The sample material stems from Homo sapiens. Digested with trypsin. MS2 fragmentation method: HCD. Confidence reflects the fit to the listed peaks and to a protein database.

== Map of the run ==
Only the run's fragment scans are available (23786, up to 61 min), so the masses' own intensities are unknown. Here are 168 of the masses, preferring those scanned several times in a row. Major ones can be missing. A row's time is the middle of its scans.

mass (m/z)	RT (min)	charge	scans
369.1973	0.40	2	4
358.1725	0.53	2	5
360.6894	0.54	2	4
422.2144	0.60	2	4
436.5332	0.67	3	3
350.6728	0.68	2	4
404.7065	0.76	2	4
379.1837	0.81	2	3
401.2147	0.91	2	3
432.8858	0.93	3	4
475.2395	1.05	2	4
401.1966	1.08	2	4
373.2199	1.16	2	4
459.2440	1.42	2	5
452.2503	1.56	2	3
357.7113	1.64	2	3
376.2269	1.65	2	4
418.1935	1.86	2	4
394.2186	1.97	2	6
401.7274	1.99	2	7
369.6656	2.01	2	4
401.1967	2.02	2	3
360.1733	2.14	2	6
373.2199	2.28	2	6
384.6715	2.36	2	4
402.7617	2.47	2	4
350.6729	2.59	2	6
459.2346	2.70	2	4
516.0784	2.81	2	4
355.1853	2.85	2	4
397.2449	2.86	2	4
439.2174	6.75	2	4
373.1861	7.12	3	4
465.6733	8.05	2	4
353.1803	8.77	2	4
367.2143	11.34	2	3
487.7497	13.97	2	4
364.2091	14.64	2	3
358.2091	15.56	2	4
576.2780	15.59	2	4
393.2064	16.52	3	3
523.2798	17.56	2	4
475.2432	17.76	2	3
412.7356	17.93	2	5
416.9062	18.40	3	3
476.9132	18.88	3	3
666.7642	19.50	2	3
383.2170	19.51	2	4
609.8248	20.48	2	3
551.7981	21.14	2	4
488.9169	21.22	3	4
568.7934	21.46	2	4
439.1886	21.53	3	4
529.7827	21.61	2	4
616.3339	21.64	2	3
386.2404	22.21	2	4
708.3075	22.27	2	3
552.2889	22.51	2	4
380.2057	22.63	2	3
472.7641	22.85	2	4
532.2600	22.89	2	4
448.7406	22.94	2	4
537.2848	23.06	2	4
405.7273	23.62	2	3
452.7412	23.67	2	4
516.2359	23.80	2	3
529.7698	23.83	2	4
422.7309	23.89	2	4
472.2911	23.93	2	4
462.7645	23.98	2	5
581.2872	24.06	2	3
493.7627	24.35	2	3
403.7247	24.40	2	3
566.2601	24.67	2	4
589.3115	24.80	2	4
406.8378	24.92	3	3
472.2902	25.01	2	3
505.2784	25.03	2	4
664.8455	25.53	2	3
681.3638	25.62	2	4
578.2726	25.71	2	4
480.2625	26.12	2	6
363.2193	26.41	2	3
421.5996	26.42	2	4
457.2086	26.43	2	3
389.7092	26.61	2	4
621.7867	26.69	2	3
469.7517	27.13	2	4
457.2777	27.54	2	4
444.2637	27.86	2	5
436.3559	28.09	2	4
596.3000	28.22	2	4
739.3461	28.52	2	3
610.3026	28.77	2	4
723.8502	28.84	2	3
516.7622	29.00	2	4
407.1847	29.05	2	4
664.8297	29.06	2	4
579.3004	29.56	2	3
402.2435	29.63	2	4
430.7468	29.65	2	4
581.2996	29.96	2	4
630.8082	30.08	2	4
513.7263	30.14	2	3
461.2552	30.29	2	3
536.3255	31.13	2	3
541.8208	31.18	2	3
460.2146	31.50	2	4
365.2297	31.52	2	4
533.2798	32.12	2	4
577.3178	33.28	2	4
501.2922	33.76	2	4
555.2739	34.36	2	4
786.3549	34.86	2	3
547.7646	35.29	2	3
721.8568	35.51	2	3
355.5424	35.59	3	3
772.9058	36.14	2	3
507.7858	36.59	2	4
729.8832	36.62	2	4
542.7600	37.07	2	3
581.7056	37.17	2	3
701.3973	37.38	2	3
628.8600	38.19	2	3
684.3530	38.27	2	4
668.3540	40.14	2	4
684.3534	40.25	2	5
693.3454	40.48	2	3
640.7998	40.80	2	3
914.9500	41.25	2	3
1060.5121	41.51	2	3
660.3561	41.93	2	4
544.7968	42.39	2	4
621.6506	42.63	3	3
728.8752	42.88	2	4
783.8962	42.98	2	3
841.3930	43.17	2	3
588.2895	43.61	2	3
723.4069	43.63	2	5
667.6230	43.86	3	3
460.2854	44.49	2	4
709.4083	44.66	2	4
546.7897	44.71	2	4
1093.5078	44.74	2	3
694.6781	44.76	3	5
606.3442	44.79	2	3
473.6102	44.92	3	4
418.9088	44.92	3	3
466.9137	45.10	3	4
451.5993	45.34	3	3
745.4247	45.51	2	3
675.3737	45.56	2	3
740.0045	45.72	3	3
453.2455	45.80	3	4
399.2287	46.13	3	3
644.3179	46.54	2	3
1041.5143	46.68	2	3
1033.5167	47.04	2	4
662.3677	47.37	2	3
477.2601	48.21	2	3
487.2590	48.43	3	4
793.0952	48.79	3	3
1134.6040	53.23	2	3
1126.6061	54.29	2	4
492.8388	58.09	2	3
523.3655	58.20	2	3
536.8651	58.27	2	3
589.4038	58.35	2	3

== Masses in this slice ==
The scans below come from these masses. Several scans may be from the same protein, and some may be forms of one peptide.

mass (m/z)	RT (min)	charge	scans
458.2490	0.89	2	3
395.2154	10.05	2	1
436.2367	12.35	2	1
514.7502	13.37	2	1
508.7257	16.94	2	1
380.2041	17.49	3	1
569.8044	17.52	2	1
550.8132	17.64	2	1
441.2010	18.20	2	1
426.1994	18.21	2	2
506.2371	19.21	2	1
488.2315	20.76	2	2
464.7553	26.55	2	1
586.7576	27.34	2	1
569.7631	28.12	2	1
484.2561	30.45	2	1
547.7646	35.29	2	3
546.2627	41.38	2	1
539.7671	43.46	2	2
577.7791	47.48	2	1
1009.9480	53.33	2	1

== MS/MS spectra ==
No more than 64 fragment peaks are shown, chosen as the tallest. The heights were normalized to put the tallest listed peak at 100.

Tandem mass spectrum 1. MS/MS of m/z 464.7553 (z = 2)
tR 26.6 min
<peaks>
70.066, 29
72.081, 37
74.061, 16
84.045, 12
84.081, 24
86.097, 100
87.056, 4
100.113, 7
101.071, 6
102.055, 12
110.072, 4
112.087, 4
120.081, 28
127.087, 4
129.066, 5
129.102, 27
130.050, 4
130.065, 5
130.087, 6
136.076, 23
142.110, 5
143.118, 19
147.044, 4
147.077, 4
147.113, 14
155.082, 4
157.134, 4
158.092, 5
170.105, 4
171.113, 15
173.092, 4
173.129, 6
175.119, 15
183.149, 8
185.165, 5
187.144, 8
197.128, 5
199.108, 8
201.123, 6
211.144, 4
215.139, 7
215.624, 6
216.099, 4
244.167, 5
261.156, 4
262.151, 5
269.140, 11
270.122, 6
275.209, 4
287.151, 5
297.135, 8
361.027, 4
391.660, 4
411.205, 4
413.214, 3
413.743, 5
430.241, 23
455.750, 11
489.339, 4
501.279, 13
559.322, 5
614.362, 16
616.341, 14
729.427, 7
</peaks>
Proposed peptide: QWLAPASR - 99%
Peak identities: 175.119 (y_1), 262.151 (y_2), 430.241 (y_4), 215.624 (y_4^2+), 501.279 (y_5), 614.362 (y_6), 158.092 (y_1-NH3), 413.214 (y_4-NH3), 297.135 (b_2-H2O), 411.205 (b_3-NH3), 101.071 (a_1), 287.151 (a_2), 455.750 (prec-H2O^2+), 70.066 (imm. P), 84.045 (imm. Q-NH3), 86.097 (imm. L/I), 112.087 (imm. R-NH3)

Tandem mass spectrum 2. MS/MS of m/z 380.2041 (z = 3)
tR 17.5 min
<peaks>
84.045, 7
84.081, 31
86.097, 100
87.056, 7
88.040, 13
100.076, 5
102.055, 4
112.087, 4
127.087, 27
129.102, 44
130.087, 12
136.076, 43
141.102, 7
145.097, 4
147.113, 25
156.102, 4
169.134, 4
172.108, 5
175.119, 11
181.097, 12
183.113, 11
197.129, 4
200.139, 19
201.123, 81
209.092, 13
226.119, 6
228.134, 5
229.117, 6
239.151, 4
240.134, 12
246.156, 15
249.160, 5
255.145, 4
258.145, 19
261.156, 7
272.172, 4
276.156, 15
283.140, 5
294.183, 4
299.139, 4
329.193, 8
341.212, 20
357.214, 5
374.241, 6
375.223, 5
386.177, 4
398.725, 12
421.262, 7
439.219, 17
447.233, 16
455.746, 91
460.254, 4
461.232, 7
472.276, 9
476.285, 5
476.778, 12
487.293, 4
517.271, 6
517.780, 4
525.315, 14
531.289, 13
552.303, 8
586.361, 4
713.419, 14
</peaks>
Proposed peptide: DLNDRPVGPR - 99%
Peak identities: 175.119 (y_1), 272.172 (y_2), 329.193 (y_3), 525.315 (y_5), 341.212 (y_6^2+), 398.725 (y_7^2+), 455.746 (y_8^2+), 229.117 (b_2), 255.145 (y_2-NH3), 447.233 (y_8-NH3^2+), 299.139 (b_5-NH3^2+), 88.040 (a_1), 201.123 (a_2), 169.134 (internal PV-CO), 197.129 (internal PV), 200.139 (internal LN-CO), 228.134 (internal LN), 386.177 (internal NDR), 86.097 (imm. L/I), 87.056 (imm. N), 112.087 (imm. R-NH3)

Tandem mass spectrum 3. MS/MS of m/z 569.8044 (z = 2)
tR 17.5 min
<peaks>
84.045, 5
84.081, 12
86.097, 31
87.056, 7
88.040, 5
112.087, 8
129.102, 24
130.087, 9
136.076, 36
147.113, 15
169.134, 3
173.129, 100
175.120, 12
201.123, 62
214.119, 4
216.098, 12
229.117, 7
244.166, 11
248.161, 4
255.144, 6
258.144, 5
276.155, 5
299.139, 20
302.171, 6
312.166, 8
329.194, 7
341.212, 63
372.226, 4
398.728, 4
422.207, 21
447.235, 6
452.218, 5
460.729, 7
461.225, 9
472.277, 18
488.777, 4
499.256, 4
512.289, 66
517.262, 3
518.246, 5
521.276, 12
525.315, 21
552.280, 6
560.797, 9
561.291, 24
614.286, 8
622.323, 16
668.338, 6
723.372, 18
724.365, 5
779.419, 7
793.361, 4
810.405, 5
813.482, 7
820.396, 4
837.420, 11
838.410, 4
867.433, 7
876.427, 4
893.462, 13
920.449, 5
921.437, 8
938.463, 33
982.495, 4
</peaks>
Same neutral mass as scan 2, at another charge and at about the same time. The peaks in common include scan 2's b_2, y_1, y_3, y_5, y_6^2+ and y_7^2+.
Proposed peptide: DLNDRPVGPR - 99%
Peak identities: 175.120 (y_1), 329.194 (y_3), 525.315 (y_5), 341.212 (y_6^2+), 398.728 (y_7^2+), 512.289 (y_9^2+), 229.117 (b_2), 614.286 (b_5), 810.405 (b_7), 867.433 (b_8), 255.144 (y_2-NH3), 312.166 (y_3-NH3), 779.419 (y_7-NH3), 893.462 (y_8-NH3), 447.235 (y_8-NH3^2+), 299.139 (b_5-NH3^2+), 88.040 (a_1), 201.123 (a_2), 560.797 (prec-H2O^2+), 561.291 (prec-NH3^2+), 86.097 (imm. L/I), 87.056 (imm. N), 112.087 (imm. R-NH3)

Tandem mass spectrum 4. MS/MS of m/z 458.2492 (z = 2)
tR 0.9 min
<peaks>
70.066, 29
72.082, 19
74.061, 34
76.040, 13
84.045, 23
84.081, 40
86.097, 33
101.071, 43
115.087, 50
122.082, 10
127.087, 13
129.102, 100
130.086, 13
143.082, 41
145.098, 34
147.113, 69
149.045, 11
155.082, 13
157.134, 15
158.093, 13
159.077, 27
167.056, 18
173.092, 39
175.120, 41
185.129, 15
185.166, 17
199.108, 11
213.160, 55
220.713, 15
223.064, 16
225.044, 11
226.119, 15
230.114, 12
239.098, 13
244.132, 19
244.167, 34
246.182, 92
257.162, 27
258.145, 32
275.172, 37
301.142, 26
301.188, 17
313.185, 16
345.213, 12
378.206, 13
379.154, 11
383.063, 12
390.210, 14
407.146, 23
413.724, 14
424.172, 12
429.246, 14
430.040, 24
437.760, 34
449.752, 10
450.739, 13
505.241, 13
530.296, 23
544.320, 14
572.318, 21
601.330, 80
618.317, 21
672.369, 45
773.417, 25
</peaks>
Proposed peptide: AATAATQGPK - 99%
Peak identities: 147.113 (y_1), 244.167 (y_2), 301.188 (y_3), 429.246 (y_4), 530.296 (y_5), 601.330 (y_6), 672.369 (y_7), 773.417 (y_8), 143.082 (b_2), 244.132 (b_3), 129.102 (y_1-H2O), 130.086 (y_1-NH3), 378.206 (y_8-H2O^2+), 413.724 (y_9-H2O^2+), 226.119 (b_3-H2O), 115.087 (a_2), 70.066 (imm. P), 74.061 (imm. T), 84.045 (imm. Q-NH3), 84.081 (imm. K-NH3), 101.071 (imm. Q)

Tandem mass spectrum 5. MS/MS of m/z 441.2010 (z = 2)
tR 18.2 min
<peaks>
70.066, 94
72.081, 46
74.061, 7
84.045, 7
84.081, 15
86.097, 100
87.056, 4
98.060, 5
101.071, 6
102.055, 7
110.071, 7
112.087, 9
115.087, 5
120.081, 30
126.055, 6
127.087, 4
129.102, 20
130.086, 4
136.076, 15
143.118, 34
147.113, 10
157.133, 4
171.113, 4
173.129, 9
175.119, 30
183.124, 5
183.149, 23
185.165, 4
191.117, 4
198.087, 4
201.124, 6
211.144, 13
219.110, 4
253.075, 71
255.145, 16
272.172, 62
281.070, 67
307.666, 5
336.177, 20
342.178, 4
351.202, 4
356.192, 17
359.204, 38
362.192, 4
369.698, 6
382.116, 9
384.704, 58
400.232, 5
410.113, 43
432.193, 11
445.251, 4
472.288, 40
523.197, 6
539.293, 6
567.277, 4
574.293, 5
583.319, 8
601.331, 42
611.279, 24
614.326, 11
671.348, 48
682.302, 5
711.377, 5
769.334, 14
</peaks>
Proposed peptide: C(pyrocam)HELSPR - 90%
Peak identities: 175.119 (y_1), 272.172 (y_2), 359.204 (y_3), 472.288 (y_4), 601.331 (y_5), 369.698 (y_6^2+), 281.070 (b_2), 410.113 (b_3), 523.197 (b_4), 255.145 (y_2-NH3), 342.178 (y_3-NH3), 583.319 (y_5-H2O), 253.075 (a_2), 382.116 (a_3), 432.193 (prec-H2O^2+), 173.129 (internal LS-CO), 201.124 (internal LS), 70.066 (imm. P), 84.045 (imm. E-H2O), 86.097 (imm. L/I), 102.055 (imm. E), 110.071 (imm. H), 112.087 (imm. R-NH3)

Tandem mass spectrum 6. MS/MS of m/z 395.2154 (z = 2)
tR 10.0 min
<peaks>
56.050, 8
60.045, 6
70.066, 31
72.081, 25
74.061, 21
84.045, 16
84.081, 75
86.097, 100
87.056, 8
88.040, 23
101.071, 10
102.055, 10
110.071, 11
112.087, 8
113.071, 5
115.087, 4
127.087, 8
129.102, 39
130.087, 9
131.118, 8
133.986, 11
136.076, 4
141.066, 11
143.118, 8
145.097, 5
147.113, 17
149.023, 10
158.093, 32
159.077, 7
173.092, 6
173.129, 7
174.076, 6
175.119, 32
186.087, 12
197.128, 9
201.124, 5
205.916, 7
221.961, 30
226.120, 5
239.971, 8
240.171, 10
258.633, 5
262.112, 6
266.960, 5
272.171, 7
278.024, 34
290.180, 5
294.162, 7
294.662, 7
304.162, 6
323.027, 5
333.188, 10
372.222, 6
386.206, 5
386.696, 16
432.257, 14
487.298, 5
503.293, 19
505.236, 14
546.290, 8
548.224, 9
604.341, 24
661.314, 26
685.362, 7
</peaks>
Proposed peptide: NATAVTGR - 99%
Peak identities: 175.119 (y_1), 333.188 (y_3), 432.257 (y_4), 503.293 (y_5), 604.341 (y_6), 186.087 (b_2), 294.162 (y_6-NH3^2+), 87.056 (a_1), 158.093 (a_2), 386.206 (prec-H2O^2+), 386.696 (prec-NH3^2+), 72.081 (imm. V), 74.061 (imm. T), 112.087 (imm. R-NH3)

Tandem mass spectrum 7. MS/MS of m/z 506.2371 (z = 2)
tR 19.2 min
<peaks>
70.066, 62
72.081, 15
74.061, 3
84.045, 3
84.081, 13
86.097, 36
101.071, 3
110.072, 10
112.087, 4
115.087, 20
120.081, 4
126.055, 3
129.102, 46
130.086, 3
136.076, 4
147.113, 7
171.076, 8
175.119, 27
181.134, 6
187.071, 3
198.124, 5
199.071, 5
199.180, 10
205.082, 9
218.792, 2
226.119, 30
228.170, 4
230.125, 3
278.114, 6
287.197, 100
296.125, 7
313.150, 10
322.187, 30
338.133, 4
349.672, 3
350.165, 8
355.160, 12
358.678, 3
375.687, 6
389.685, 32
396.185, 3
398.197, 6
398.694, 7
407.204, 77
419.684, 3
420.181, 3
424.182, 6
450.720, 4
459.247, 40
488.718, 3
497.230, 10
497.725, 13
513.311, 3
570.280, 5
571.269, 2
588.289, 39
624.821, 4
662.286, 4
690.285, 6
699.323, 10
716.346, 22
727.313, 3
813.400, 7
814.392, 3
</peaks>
Proposed peptide: (pyro)-QSPQEHFR - 99%
Peak identities: 175.119 (y_1), 322.187 (y_2), 459.247 (y_3), 588.289 (y_4), 716.346 (y_5), 358.678 (y_5^2+), 813.400 (y_6), 407.204 (y_6^2+), 450.720 (y_7^2+), 199.071 (b_2), 296.125 (b_3), 424.182 (b_4), 690.285 (b_6), 570.280 (y_4-H2O), 699.323 (y_5-NH3), 349.672 (y_5-H2O^2+), 350.165 (y_5-NH3^2+), 398.197 (y_6-H2O^2+), 398.694 (y_6-NH3^2+), 278.114 (b_3-H2O), 84.045 (a_1), 171.076 (a_2), 396.185 (a_4), 662.286 (a_6), 497.230 (prec-H2O^2+), 497.725 (prec-NH3^2+), 198.124 (internal PQ-CO), 226.119 (internal PQ), 313.150 (internal SPQ), 355.160 (internal PQE), 70.066 (imm. P), 101.071 (imm. Q), 110.072 (imm. H), 112.087 (imm. R-NH3), 120.081 (imm. F)

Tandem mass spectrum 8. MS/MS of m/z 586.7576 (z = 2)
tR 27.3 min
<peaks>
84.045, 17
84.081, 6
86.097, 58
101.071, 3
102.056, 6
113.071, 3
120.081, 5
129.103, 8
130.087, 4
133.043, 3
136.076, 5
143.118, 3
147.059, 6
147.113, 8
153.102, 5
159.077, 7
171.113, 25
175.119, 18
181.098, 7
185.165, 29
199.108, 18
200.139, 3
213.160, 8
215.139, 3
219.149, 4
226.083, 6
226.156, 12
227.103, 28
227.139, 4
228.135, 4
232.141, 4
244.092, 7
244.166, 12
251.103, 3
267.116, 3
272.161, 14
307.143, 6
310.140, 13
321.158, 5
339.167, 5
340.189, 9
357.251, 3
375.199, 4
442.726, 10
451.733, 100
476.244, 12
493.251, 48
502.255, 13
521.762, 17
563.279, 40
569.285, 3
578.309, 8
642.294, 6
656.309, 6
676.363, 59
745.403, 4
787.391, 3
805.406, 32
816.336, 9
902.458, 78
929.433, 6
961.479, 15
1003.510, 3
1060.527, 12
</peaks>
Proposed peptide: ENLC(cam)STFC(pam)K - 40%
Peak identities: 147.113 (y_1), 321.158 (y_2), 569.285 (y_4), 656.309 (y_5), 816.336 (y_6), 929.433 (y_7), 244.092 (b_2), 129.103 (y_1-H2O), 130.087 (y_1-NH3), 226.083 (b_2-H2O), 339.167 (b_3-H2O), 102.056 (a_1), 84.045 (imm. E-H2O), 84.081 (imm. K-NH3), 86.097 (imm. L/I), 120.081 (imm. F), 133.043 (imm. C(cam))

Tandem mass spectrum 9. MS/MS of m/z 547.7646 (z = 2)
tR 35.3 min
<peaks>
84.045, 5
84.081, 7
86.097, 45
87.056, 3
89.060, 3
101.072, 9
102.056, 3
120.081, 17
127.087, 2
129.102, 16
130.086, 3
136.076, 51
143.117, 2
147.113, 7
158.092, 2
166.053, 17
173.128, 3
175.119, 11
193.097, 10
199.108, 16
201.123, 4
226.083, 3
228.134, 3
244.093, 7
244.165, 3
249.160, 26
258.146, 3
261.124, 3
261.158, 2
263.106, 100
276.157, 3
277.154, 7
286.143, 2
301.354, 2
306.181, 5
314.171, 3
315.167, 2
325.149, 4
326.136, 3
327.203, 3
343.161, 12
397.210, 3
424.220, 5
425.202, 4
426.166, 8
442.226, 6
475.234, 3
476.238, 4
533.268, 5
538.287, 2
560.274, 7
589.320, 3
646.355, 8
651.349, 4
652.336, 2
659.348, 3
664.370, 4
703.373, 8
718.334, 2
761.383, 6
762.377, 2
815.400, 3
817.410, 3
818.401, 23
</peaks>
Proposed peptide: QDVVLNYPM(ox) - 99%
Peak identities: 166.053 (y_1), 263.106 (y_2), 426.166 (y_3), 244.093 (b_2), 343.161 (b_3), 442.226 (b_4), 102.056 (y_1-CH4SO), 199.108 (y_2-CH4SO), 226.083 (b_2-H2O), 325.149 (b_3-H2O), 326.136 (b_3-NH3), 424.220 (b_4-H2O), 425.202 (b_4-NH3), 538.287 (b_5-NH3), 651.349 (b_6-H2O), 652.336 (b_6-NH3), 815.400 (b_7-NH3), 101.072 (a_1), 315.167 (a_3), 228.134 (internal LN), 261.124 (internal YP), 314.171 (internal DVV), 327.203 (internal VLN), 84.045 (imm. Q-NH3), 86.097 (imm. L/I), 87.056 (imm. N), 136.076 (imm. Y)

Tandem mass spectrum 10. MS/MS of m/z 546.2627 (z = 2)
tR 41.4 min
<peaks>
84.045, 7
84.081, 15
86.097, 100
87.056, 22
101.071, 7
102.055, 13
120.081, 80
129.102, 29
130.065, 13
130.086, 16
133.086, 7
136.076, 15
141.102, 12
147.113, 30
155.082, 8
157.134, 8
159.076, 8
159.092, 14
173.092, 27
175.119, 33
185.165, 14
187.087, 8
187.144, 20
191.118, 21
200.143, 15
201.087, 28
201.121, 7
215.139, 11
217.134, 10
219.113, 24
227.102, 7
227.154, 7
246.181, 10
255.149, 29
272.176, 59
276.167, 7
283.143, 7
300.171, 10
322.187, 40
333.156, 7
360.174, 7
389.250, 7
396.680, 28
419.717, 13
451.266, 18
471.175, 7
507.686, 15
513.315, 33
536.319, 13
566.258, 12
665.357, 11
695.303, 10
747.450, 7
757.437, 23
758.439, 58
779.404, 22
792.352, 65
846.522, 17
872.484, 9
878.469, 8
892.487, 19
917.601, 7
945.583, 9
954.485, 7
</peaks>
Proposed peptide: WLPEEDFR - 99%
Peak identities: 175.119 (y_1), 322.187 (y_2), 566.258 (y_4), 695.303 (y_5), 792.352 (y_6), 396.680 (y_6^2+), 300.171 (b_2), 272.176 (a_2), 471.175 (internal PEED), 84.045 (imm. E-H2O), 86.097 (imm. L/I), 102.055 (imm. E), 120.081 (imm. F), 159.092 (imm. W)
Likely co-fragmented peptide: AELNEFLTR (2+), giving 201.087 (b_2), 276.167 (y_2), 389.250 (y_3), 536.319 (y_4), 665.357 (y_5), 779.404 (y_6), 892.487 (y_7)

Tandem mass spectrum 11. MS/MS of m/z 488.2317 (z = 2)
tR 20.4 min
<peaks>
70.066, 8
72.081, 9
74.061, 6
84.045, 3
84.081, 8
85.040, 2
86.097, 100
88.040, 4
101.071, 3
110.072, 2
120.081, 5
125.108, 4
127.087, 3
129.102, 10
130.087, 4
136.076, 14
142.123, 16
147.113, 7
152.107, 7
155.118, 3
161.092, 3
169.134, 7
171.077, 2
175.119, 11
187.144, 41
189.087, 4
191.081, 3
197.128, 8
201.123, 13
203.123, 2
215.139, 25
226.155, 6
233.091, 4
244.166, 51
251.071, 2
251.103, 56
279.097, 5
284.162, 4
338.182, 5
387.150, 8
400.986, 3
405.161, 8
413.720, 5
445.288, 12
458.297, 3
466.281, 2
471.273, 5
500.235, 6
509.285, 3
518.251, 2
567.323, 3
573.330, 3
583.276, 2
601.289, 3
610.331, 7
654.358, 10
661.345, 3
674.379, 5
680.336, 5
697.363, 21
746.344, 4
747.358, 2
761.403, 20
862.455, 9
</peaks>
Proposed peptide: DYSTK(carb)YR - 75%
Peak identities: 175.119 (y_1), 338.182 (y_2), 509.285 (y_3), 610.331 (y_4), 697.363 (y_5), 279.097 (b_2), 680.336 (y_5-NH3), 88.040 (a_1), 251.103 (a_2), 74.061 (imm. T), 136.076 (imm. Y)

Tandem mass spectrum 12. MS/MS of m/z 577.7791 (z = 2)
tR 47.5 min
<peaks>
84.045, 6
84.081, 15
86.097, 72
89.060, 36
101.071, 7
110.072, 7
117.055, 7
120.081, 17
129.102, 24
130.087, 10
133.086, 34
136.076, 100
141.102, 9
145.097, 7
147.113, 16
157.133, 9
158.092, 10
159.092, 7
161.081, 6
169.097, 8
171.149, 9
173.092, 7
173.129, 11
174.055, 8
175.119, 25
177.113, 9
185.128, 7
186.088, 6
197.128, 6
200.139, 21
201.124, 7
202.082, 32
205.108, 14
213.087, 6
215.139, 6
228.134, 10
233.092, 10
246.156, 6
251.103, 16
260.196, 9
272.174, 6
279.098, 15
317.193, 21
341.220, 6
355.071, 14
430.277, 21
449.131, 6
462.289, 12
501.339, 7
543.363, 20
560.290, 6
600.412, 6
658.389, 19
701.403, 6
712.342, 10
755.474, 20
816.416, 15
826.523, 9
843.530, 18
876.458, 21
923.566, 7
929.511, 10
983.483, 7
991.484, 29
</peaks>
Proposed peptide: YDW(diox)DLLAAR - 90%
Peak identities: 175.119 (y_1), 246.156 (y_2), 317.193 (y_3), 430.277 (y_4), 543.363 (y_5), 658.389 (y_6), 876.458 (y_7), 991.484 (y_8), 279.098 (b_2), 158.092 (y_1-NH3), 251.103 (a_2), 157.133 (internal LA-CO), 185.128 (internal LA), 449.131 (internal DW(diox)D), 86.097 (imm. L/I), 136.076 (imm. Y), 159.092 (imm. W)

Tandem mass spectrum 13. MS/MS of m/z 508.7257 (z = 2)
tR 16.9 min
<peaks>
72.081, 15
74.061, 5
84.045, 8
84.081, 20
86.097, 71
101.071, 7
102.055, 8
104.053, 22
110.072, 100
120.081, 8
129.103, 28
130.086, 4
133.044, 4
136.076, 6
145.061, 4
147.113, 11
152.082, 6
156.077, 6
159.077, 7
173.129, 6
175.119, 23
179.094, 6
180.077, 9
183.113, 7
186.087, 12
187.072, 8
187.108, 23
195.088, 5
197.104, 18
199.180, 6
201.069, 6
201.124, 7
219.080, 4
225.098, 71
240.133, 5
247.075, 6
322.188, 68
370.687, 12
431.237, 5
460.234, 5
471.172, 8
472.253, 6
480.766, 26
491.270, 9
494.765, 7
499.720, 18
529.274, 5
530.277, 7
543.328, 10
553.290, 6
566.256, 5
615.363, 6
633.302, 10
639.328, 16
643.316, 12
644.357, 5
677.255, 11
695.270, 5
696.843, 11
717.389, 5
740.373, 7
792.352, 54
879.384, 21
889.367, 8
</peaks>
Proposed peptide: HSPEEDFR - 99%
Peak identities: 175.119 (y_1), 322.188 (y_2), 566.256 (y_4), 792.352 (y_6), 879.384 (y_7), 225.098 (b_2), 695.270 (b_6), 677.255 (b_6-H2O), 197.104 (a_2), 499.720 (prec-H2O^2+), 471.172 (internal PEED), 84.045 (imm. E-H2O), 102.055 (imm. E), 110.072 (imm. H), 120.081 (imm. F)

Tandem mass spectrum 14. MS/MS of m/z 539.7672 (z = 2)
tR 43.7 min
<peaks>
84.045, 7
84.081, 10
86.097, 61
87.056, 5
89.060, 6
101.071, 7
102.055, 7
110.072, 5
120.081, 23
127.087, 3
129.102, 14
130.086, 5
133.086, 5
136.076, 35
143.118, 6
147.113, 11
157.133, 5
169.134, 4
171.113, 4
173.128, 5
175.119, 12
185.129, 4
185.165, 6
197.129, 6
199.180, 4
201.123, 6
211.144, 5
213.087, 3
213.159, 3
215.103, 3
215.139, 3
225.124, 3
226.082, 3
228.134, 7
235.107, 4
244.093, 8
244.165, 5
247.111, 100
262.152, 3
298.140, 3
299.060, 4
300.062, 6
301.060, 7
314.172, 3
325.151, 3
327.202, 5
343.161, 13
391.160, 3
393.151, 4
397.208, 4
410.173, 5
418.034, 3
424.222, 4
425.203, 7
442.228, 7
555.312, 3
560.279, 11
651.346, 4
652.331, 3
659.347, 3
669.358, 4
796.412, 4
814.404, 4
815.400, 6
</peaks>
Against scan 9, this peptide measures about 15.99 Da lighter. The peaks in common include that scan's b_2, b_3 and b_4. Moved by the same mass: that scan's y_2 to 247.111, y_3 to 410.173.
Proposed peptide: QDVVLNYPM - 99%
Peak identities: 247.111 (y_2), 410.173 (y_3), 244.093 (b_2), 343.161 (b_3), 442.228 (b_4), 555.312 (b_5), 669.358 (b_6), 226.082 (b_2-H2O), 325.151 (b_3-H2O), 424.222 (b_4-H2O), 425.203 (b_4-NH3), 651.346 (b_6-H2O), 652.331 (b_6-NH3), 814.404 (b_7-H2O), 815.400 (b_7-NH3), 101.071 (a_1), 185.165 (internal VL-CO), 213.159 (internal VL), 215.103 (internal DV), 228.134 (internal LN), 314.172 (internal DVV), 327.202 (internal VLN), 84.045 (imm. Q-NH3), 86.097 (imm. L/I), 87.056 (imm. N), 136.076 (imm. Y)

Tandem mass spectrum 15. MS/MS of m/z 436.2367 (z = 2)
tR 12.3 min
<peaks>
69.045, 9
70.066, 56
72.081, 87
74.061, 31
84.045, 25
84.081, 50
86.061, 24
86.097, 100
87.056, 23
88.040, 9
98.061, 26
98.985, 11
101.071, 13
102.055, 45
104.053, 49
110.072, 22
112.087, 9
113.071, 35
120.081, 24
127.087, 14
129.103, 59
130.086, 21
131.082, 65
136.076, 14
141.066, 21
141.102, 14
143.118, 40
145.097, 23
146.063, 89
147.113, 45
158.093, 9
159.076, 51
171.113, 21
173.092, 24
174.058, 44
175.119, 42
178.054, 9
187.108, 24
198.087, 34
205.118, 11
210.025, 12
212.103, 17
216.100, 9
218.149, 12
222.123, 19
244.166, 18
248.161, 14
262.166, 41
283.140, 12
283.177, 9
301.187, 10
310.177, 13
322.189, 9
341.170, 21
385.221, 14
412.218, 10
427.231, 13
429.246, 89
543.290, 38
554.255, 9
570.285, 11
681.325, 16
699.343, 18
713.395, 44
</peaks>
Proposed peptide: GTGLNPNAK - 99%
Peak identities: 147.113 (y_1), 218.149 (y_2), 429.246 (y_4), 543.290 (y_5), 713.395 (y_7), 159.076 (b_2), 216.100 (b_3), 129.103 (y_1-H2O), 130.086 (y_1-NH3), 412.218 (y_4-NH3), 141.066 (b_2-H2O), 198.087 (b_3-H2O), 131.082 (a_2), 427.231 (prec-H2O^2+), 283.140 (internal PNA), 70.066 (imm. P), 74.061 (imm. T), 84.081 (imm. K-NH3), 86.097 (imm. L/I), 87.056 (imm. N)

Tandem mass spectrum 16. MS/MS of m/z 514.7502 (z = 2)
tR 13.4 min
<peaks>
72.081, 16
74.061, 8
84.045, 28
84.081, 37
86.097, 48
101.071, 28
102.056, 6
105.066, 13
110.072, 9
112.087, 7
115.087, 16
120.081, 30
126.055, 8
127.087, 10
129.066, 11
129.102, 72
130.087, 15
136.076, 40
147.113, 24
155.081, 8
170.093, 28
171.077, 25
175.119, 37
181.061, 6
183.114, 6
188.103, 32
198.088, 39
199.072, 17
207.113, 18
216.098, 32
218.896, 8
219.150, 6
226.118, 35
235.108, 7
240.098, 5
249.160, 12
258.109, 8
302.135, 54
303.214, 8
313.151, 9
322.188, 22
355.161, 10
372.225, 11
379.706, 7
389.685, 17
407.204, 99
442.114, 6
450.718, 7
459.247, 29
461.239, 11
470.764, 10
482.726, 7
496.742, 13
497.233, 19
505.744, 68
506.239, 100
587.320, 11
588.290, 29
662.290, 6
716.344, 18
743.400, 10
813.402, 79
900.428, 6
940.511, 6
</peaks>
Compared with scan 7, the neutral mass is about 17.03 Da heavier. Recurring here: that scan's y_1, y_2, y_3, y_4, y_5, y_6, y_6^2+ and y_7^2+. Moved by the same mass: scan 7's b_2 to 216.098, b_3 to 313.151.
Proposed peptide: QSPQEHFR - 99%
Peak identities: 175.119 (y_1), 322.188 (y_2), 459.247 (y_3), 588.290 (y_4), 716.344 (y_5), 813.402 (y_6), 407.204 (y_6^2+), 900.428 (y_7), 450.718 (y_7^2+), 216.098 (b_2), 313.151 (b_3), 198.088 (b_2-H2O), 199.072 (b_2-NH3), 101.071 (a_1), 188.103 (a_2), 505.744 (prec-H2O^2+), 506.239 (prec-NH3^2+), 226.118 (internal PQ), 240.098 (internal QE-H2O), 258.109 (internal QE), 355.161 (internal PQE), 84.045 (imm. E-H2O), 102.056 (imm. E), 110.072 (imm. H), 112.087 (imm. R-NH3), 120.081 (imm. F)

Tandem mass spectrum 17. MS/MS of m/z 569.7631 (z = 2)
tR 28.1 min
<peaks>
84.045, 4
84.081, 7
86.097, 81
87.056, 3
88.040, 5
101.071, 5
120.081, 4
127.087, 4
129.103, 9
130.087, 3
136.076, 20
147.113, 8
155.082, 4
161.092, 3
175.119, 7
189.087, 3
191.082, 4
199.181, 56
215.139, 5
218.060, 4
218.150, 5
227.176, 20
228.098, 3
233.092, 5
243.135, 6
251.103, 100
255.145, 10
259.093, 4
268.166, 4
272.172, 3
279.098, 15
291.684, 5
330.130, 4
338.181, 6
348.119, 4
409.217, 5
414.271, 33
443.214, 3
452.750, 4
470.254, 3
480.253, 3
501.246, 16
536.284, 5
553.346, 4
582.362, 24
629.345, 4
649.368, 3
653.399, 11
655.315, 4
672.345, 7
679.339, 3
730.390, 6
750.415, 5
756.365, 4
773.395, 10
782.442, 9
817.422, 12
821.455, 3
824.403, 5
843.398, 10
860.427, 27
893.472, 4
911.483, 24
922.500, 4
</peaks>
Proposed peptide: DYSTK(carb)YRY - 90%
Peak identities: 338.181 (y_2), 501.246 (y_3), 672.345 (y_4), 773.395 (y_5), 860.427 (y_6), 279.098 (b_2), 655.315 (y_4-NH3), 756.365 (y_5-NH3), 843.398 (y_6-NH3), 348.119 (b_3-H2O), 88.040 (a_1), 251.103 (a_2), 136.076 (imm. Y)

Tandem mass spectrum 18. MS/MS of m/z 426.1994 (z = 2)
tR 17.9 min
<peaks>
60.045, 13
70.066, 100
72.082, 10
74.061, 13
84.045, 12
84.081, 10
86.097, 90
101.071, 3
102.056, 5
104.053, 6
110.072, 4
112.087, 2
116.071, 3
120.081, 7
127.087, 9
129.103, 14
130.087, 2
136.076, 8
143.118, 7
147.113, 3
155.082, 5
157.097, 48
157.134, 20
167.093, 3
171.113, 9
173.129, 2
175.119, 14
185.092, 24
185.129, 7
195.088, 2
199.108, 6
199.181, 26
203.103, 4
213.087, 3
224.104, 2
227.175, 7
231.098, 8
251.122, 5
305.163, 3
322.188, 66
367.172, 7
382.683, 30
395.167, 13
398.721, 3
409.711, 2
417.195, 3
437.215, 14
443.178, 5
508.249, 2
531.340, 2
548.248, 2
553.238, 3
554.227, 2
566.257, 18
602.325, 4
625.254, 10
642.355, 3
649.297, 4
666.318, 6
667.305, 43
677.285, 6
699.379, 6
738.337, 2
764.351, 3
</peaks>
Proposed peptide: SPTEDFR - 99%
Peak identities: 175.119 (y_1), 322.188 (y_2), 437.215 (y_3), 566.257 (y_4), 667.305 (y_5), 764.351 (y_6), 382.683 (y_6^2+), 185.092 (b_2), 677.285 (b_6), 305.163 (y_2-NH3), 548.248 (y_4-H2O), 649.297 (y_5-H2O), 60.045 (a_1), 157.097 (a_2), 417.195 (prec-H2O^2+), 171.113 (internal PT-CO), 199.108 (internal PT), 203.103 (internal TE-CO), 213.087 (internal TE-H2O), 231.098 (internal TE), 443.178 (internal PTED), 70.066 (imm. P), 74.061 (imm. T), 84.045 (imm. E-H2O), 102.056 (imm. E), 112.087 (imm. R-NH3), 120.081 (imm. F)

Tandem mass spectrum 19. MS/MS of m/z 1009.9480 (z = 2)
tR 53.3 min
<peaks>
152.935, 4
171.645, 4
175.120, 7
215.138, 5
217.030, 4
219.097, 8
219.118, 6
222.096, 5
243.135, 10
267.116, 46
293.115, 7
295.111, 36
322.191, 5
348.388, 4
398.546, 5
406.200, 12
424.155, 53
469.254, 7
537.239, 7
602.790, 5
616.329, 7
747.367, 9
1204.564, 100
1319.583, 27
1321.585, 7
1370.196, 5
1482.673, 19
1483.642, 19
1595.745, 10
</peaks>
Proposed peptide: MYELYDPC(cam)TVMFFFR - 99%
Peak identities: 175.120 (y_1), 322.191 (y_2), 469.254 (y_3), 616.329 (y_4), 747.367 (y_5), 1204.564 (y_9), 602.790 (y_9^2+), 1319.583 (y_10), 1482.673 (y_11), 1595.745 (y_12), 295.111 (b_2), 424.155 (b_3), 537.239 (b_4), 267.116 (a_2), 215.138 (internal EL-CO), 243.135 (internal EL), 293.115 (internal YE), 406.200 (internal YEL)

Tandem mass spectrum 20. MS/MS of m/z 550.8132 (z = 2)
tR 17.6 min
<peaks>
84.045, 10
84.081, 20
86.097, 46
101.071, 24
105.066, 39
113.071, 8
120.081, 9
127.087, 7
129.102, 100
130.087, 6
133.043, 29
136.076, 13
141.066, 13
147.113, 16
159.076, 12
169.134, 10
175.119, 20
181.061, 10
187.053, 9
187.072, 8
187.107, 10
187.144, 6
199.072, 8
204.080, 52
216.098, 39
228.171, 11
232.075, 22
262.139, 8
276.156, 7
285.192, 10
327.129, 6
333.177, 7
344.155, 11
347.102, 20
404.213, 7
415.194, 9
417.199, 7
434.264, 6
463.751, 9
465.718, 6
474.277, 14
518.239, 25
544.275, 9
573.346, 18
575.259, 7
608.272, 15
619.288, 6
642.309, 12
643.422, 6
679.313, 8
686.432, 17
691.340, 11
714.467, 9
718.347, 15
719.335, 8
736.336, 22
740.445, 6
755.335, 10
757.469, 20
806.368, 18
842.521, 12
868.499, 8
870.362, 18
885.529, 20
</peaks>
Proposed peptide: SQQALVQK(carb)R - 90%
Peak identities: 175.119 (y_1), 474.277 (y_3), 573.346 (y_4), 686.432 (y_5), 757.469 (y_6), 885.529 (y_7), 216.098 (b_2), 344.155 (b_3), 415.194 (b_4), 740.445 (y_6-NH3), 868.499 (y_7-NH3), 199.072 (b_2-NH3), 327.129 (b_3-NH3), 84.045 (imm. Q-NH3), 86.097 (imm. L/I), 101.071 (imm. Q)

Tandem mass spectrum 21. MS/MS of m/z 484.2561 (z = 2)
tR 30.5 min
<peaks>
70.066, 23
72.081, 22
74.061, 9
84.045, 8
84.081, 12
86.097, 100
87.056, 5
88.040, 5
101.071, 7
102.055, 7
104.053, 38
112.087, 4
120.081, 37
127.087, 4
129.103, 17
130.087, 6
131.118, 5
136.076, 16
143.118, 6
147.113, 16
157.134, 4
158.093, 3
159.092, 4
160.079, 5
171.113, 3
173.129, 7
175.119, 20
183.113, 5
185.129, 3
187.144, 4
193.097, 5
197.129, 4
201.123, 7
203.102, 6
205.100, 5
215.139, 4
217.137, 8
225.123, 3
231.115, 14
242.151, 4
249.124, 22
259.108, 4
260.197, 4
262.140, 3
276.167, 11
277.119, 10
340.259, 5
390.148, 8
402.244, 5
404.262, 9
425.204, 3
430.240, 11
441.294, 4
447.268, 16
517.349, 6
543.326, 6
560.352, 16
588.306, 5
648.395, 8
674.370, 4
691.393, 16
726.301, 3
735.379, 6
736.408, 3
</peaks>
Proposed peptide: EFMIK(carb)TR - 90%
Peak identities: 175.119 (y_1), 276.167 (y_2), 447.268 (y_3), 560.352 (y_4), 691.393 (y_5), 277.119 (b_2), 158.093 (y_1-NH3), 430.240 (y_3-NH3), 543.326 (y_4-NH3), 674.370 (y_5-NH3), 259.108 (b_2-H2O), 390.148 (b_3-H2O), 102.055 (a_1), 249.124 (a_2), 74.061 (imm. T), 84.045 (imm. E-H2O), 86.097 (imm. L/I), 104.053 (imm. M), 112.087 (imm. R-NH3), 120.081 (imm. F)

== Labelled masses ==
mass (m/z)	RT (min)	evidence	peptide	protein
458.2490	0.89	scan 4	AATAATQGPK	ZNF48
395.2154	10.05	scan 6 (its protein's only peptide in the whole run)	NATAVTGR	ATAD3B (or a close relative) (rests on one peptide)
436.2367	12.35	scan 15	GTGLNPNAK	LARP4
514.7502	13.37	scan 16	QSPQEHFR	RBM12B
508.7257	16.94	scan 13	HSPEEDFR	RBM12B
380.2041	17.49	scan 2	DLNDRPVGPR	RBM12B
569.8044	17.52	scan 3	DLNDRPVGPR	RBM12B
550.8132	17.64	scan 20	SQQALVQK(carb)R	ATP5PB
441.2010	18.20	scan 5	C(pyrocam)HELSPR	TES
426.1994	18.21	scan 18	SPTEDFR	RBM12B
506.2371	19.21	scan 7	(pyro)-QSPQEHFR	RBM12B
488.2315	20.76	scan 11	DYSTK(carb)YR (uncertain)	TXNL4A, if the peptide is right
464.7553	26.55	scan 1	QWLAPASR	TJP3
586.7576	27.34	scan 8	ENLC(cam)STFC(pam)K (only a guess)	CSN1S2 of Bos taurus, a contaminant, if the peptide is right
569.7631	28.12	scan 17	DYSTK(carb)YRY	TXNL4A
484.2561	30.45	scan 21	EFMIK(carb)TR	EFTUD2
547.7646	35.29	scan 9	QDVVLNYPM(ox)	EFTUD2
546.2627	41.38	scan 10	WLPEEDFR	RBM12B
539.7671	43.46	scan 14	QDVVLNYPM	EFTUD2
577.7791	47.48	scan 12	YDW(diox)DLLAAR	EFTUD2
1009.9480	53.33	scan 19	MYELYDPC(cam)TVMFFFR	TXNL4A

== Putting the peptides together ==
- Scans 2, 3, 7, 10, 13, 16 and 18: 5 peptides of RNA-binding protein 12B (RBM12B, Q8IXT5). These scans cover residues 638-644, 661-668, 709-724 and 985-994 of its 1001 residues.
- Scans 9, 12, 14 and 21: 3 peptides of 116 kDa U5 small nuclear ribonucleoprotein component (EFTUD2, Q15029). These scans cover residues 722-730, 932-938 and 964-972 of its 972 residues.
- Scans 17 and 19: 2 peptides of Thioredoxin-like protein 4A (TXNL4A, P83876). These scans cover residues 72-86 and 135-142 of its 142 residues. Scan 11 may belong here too.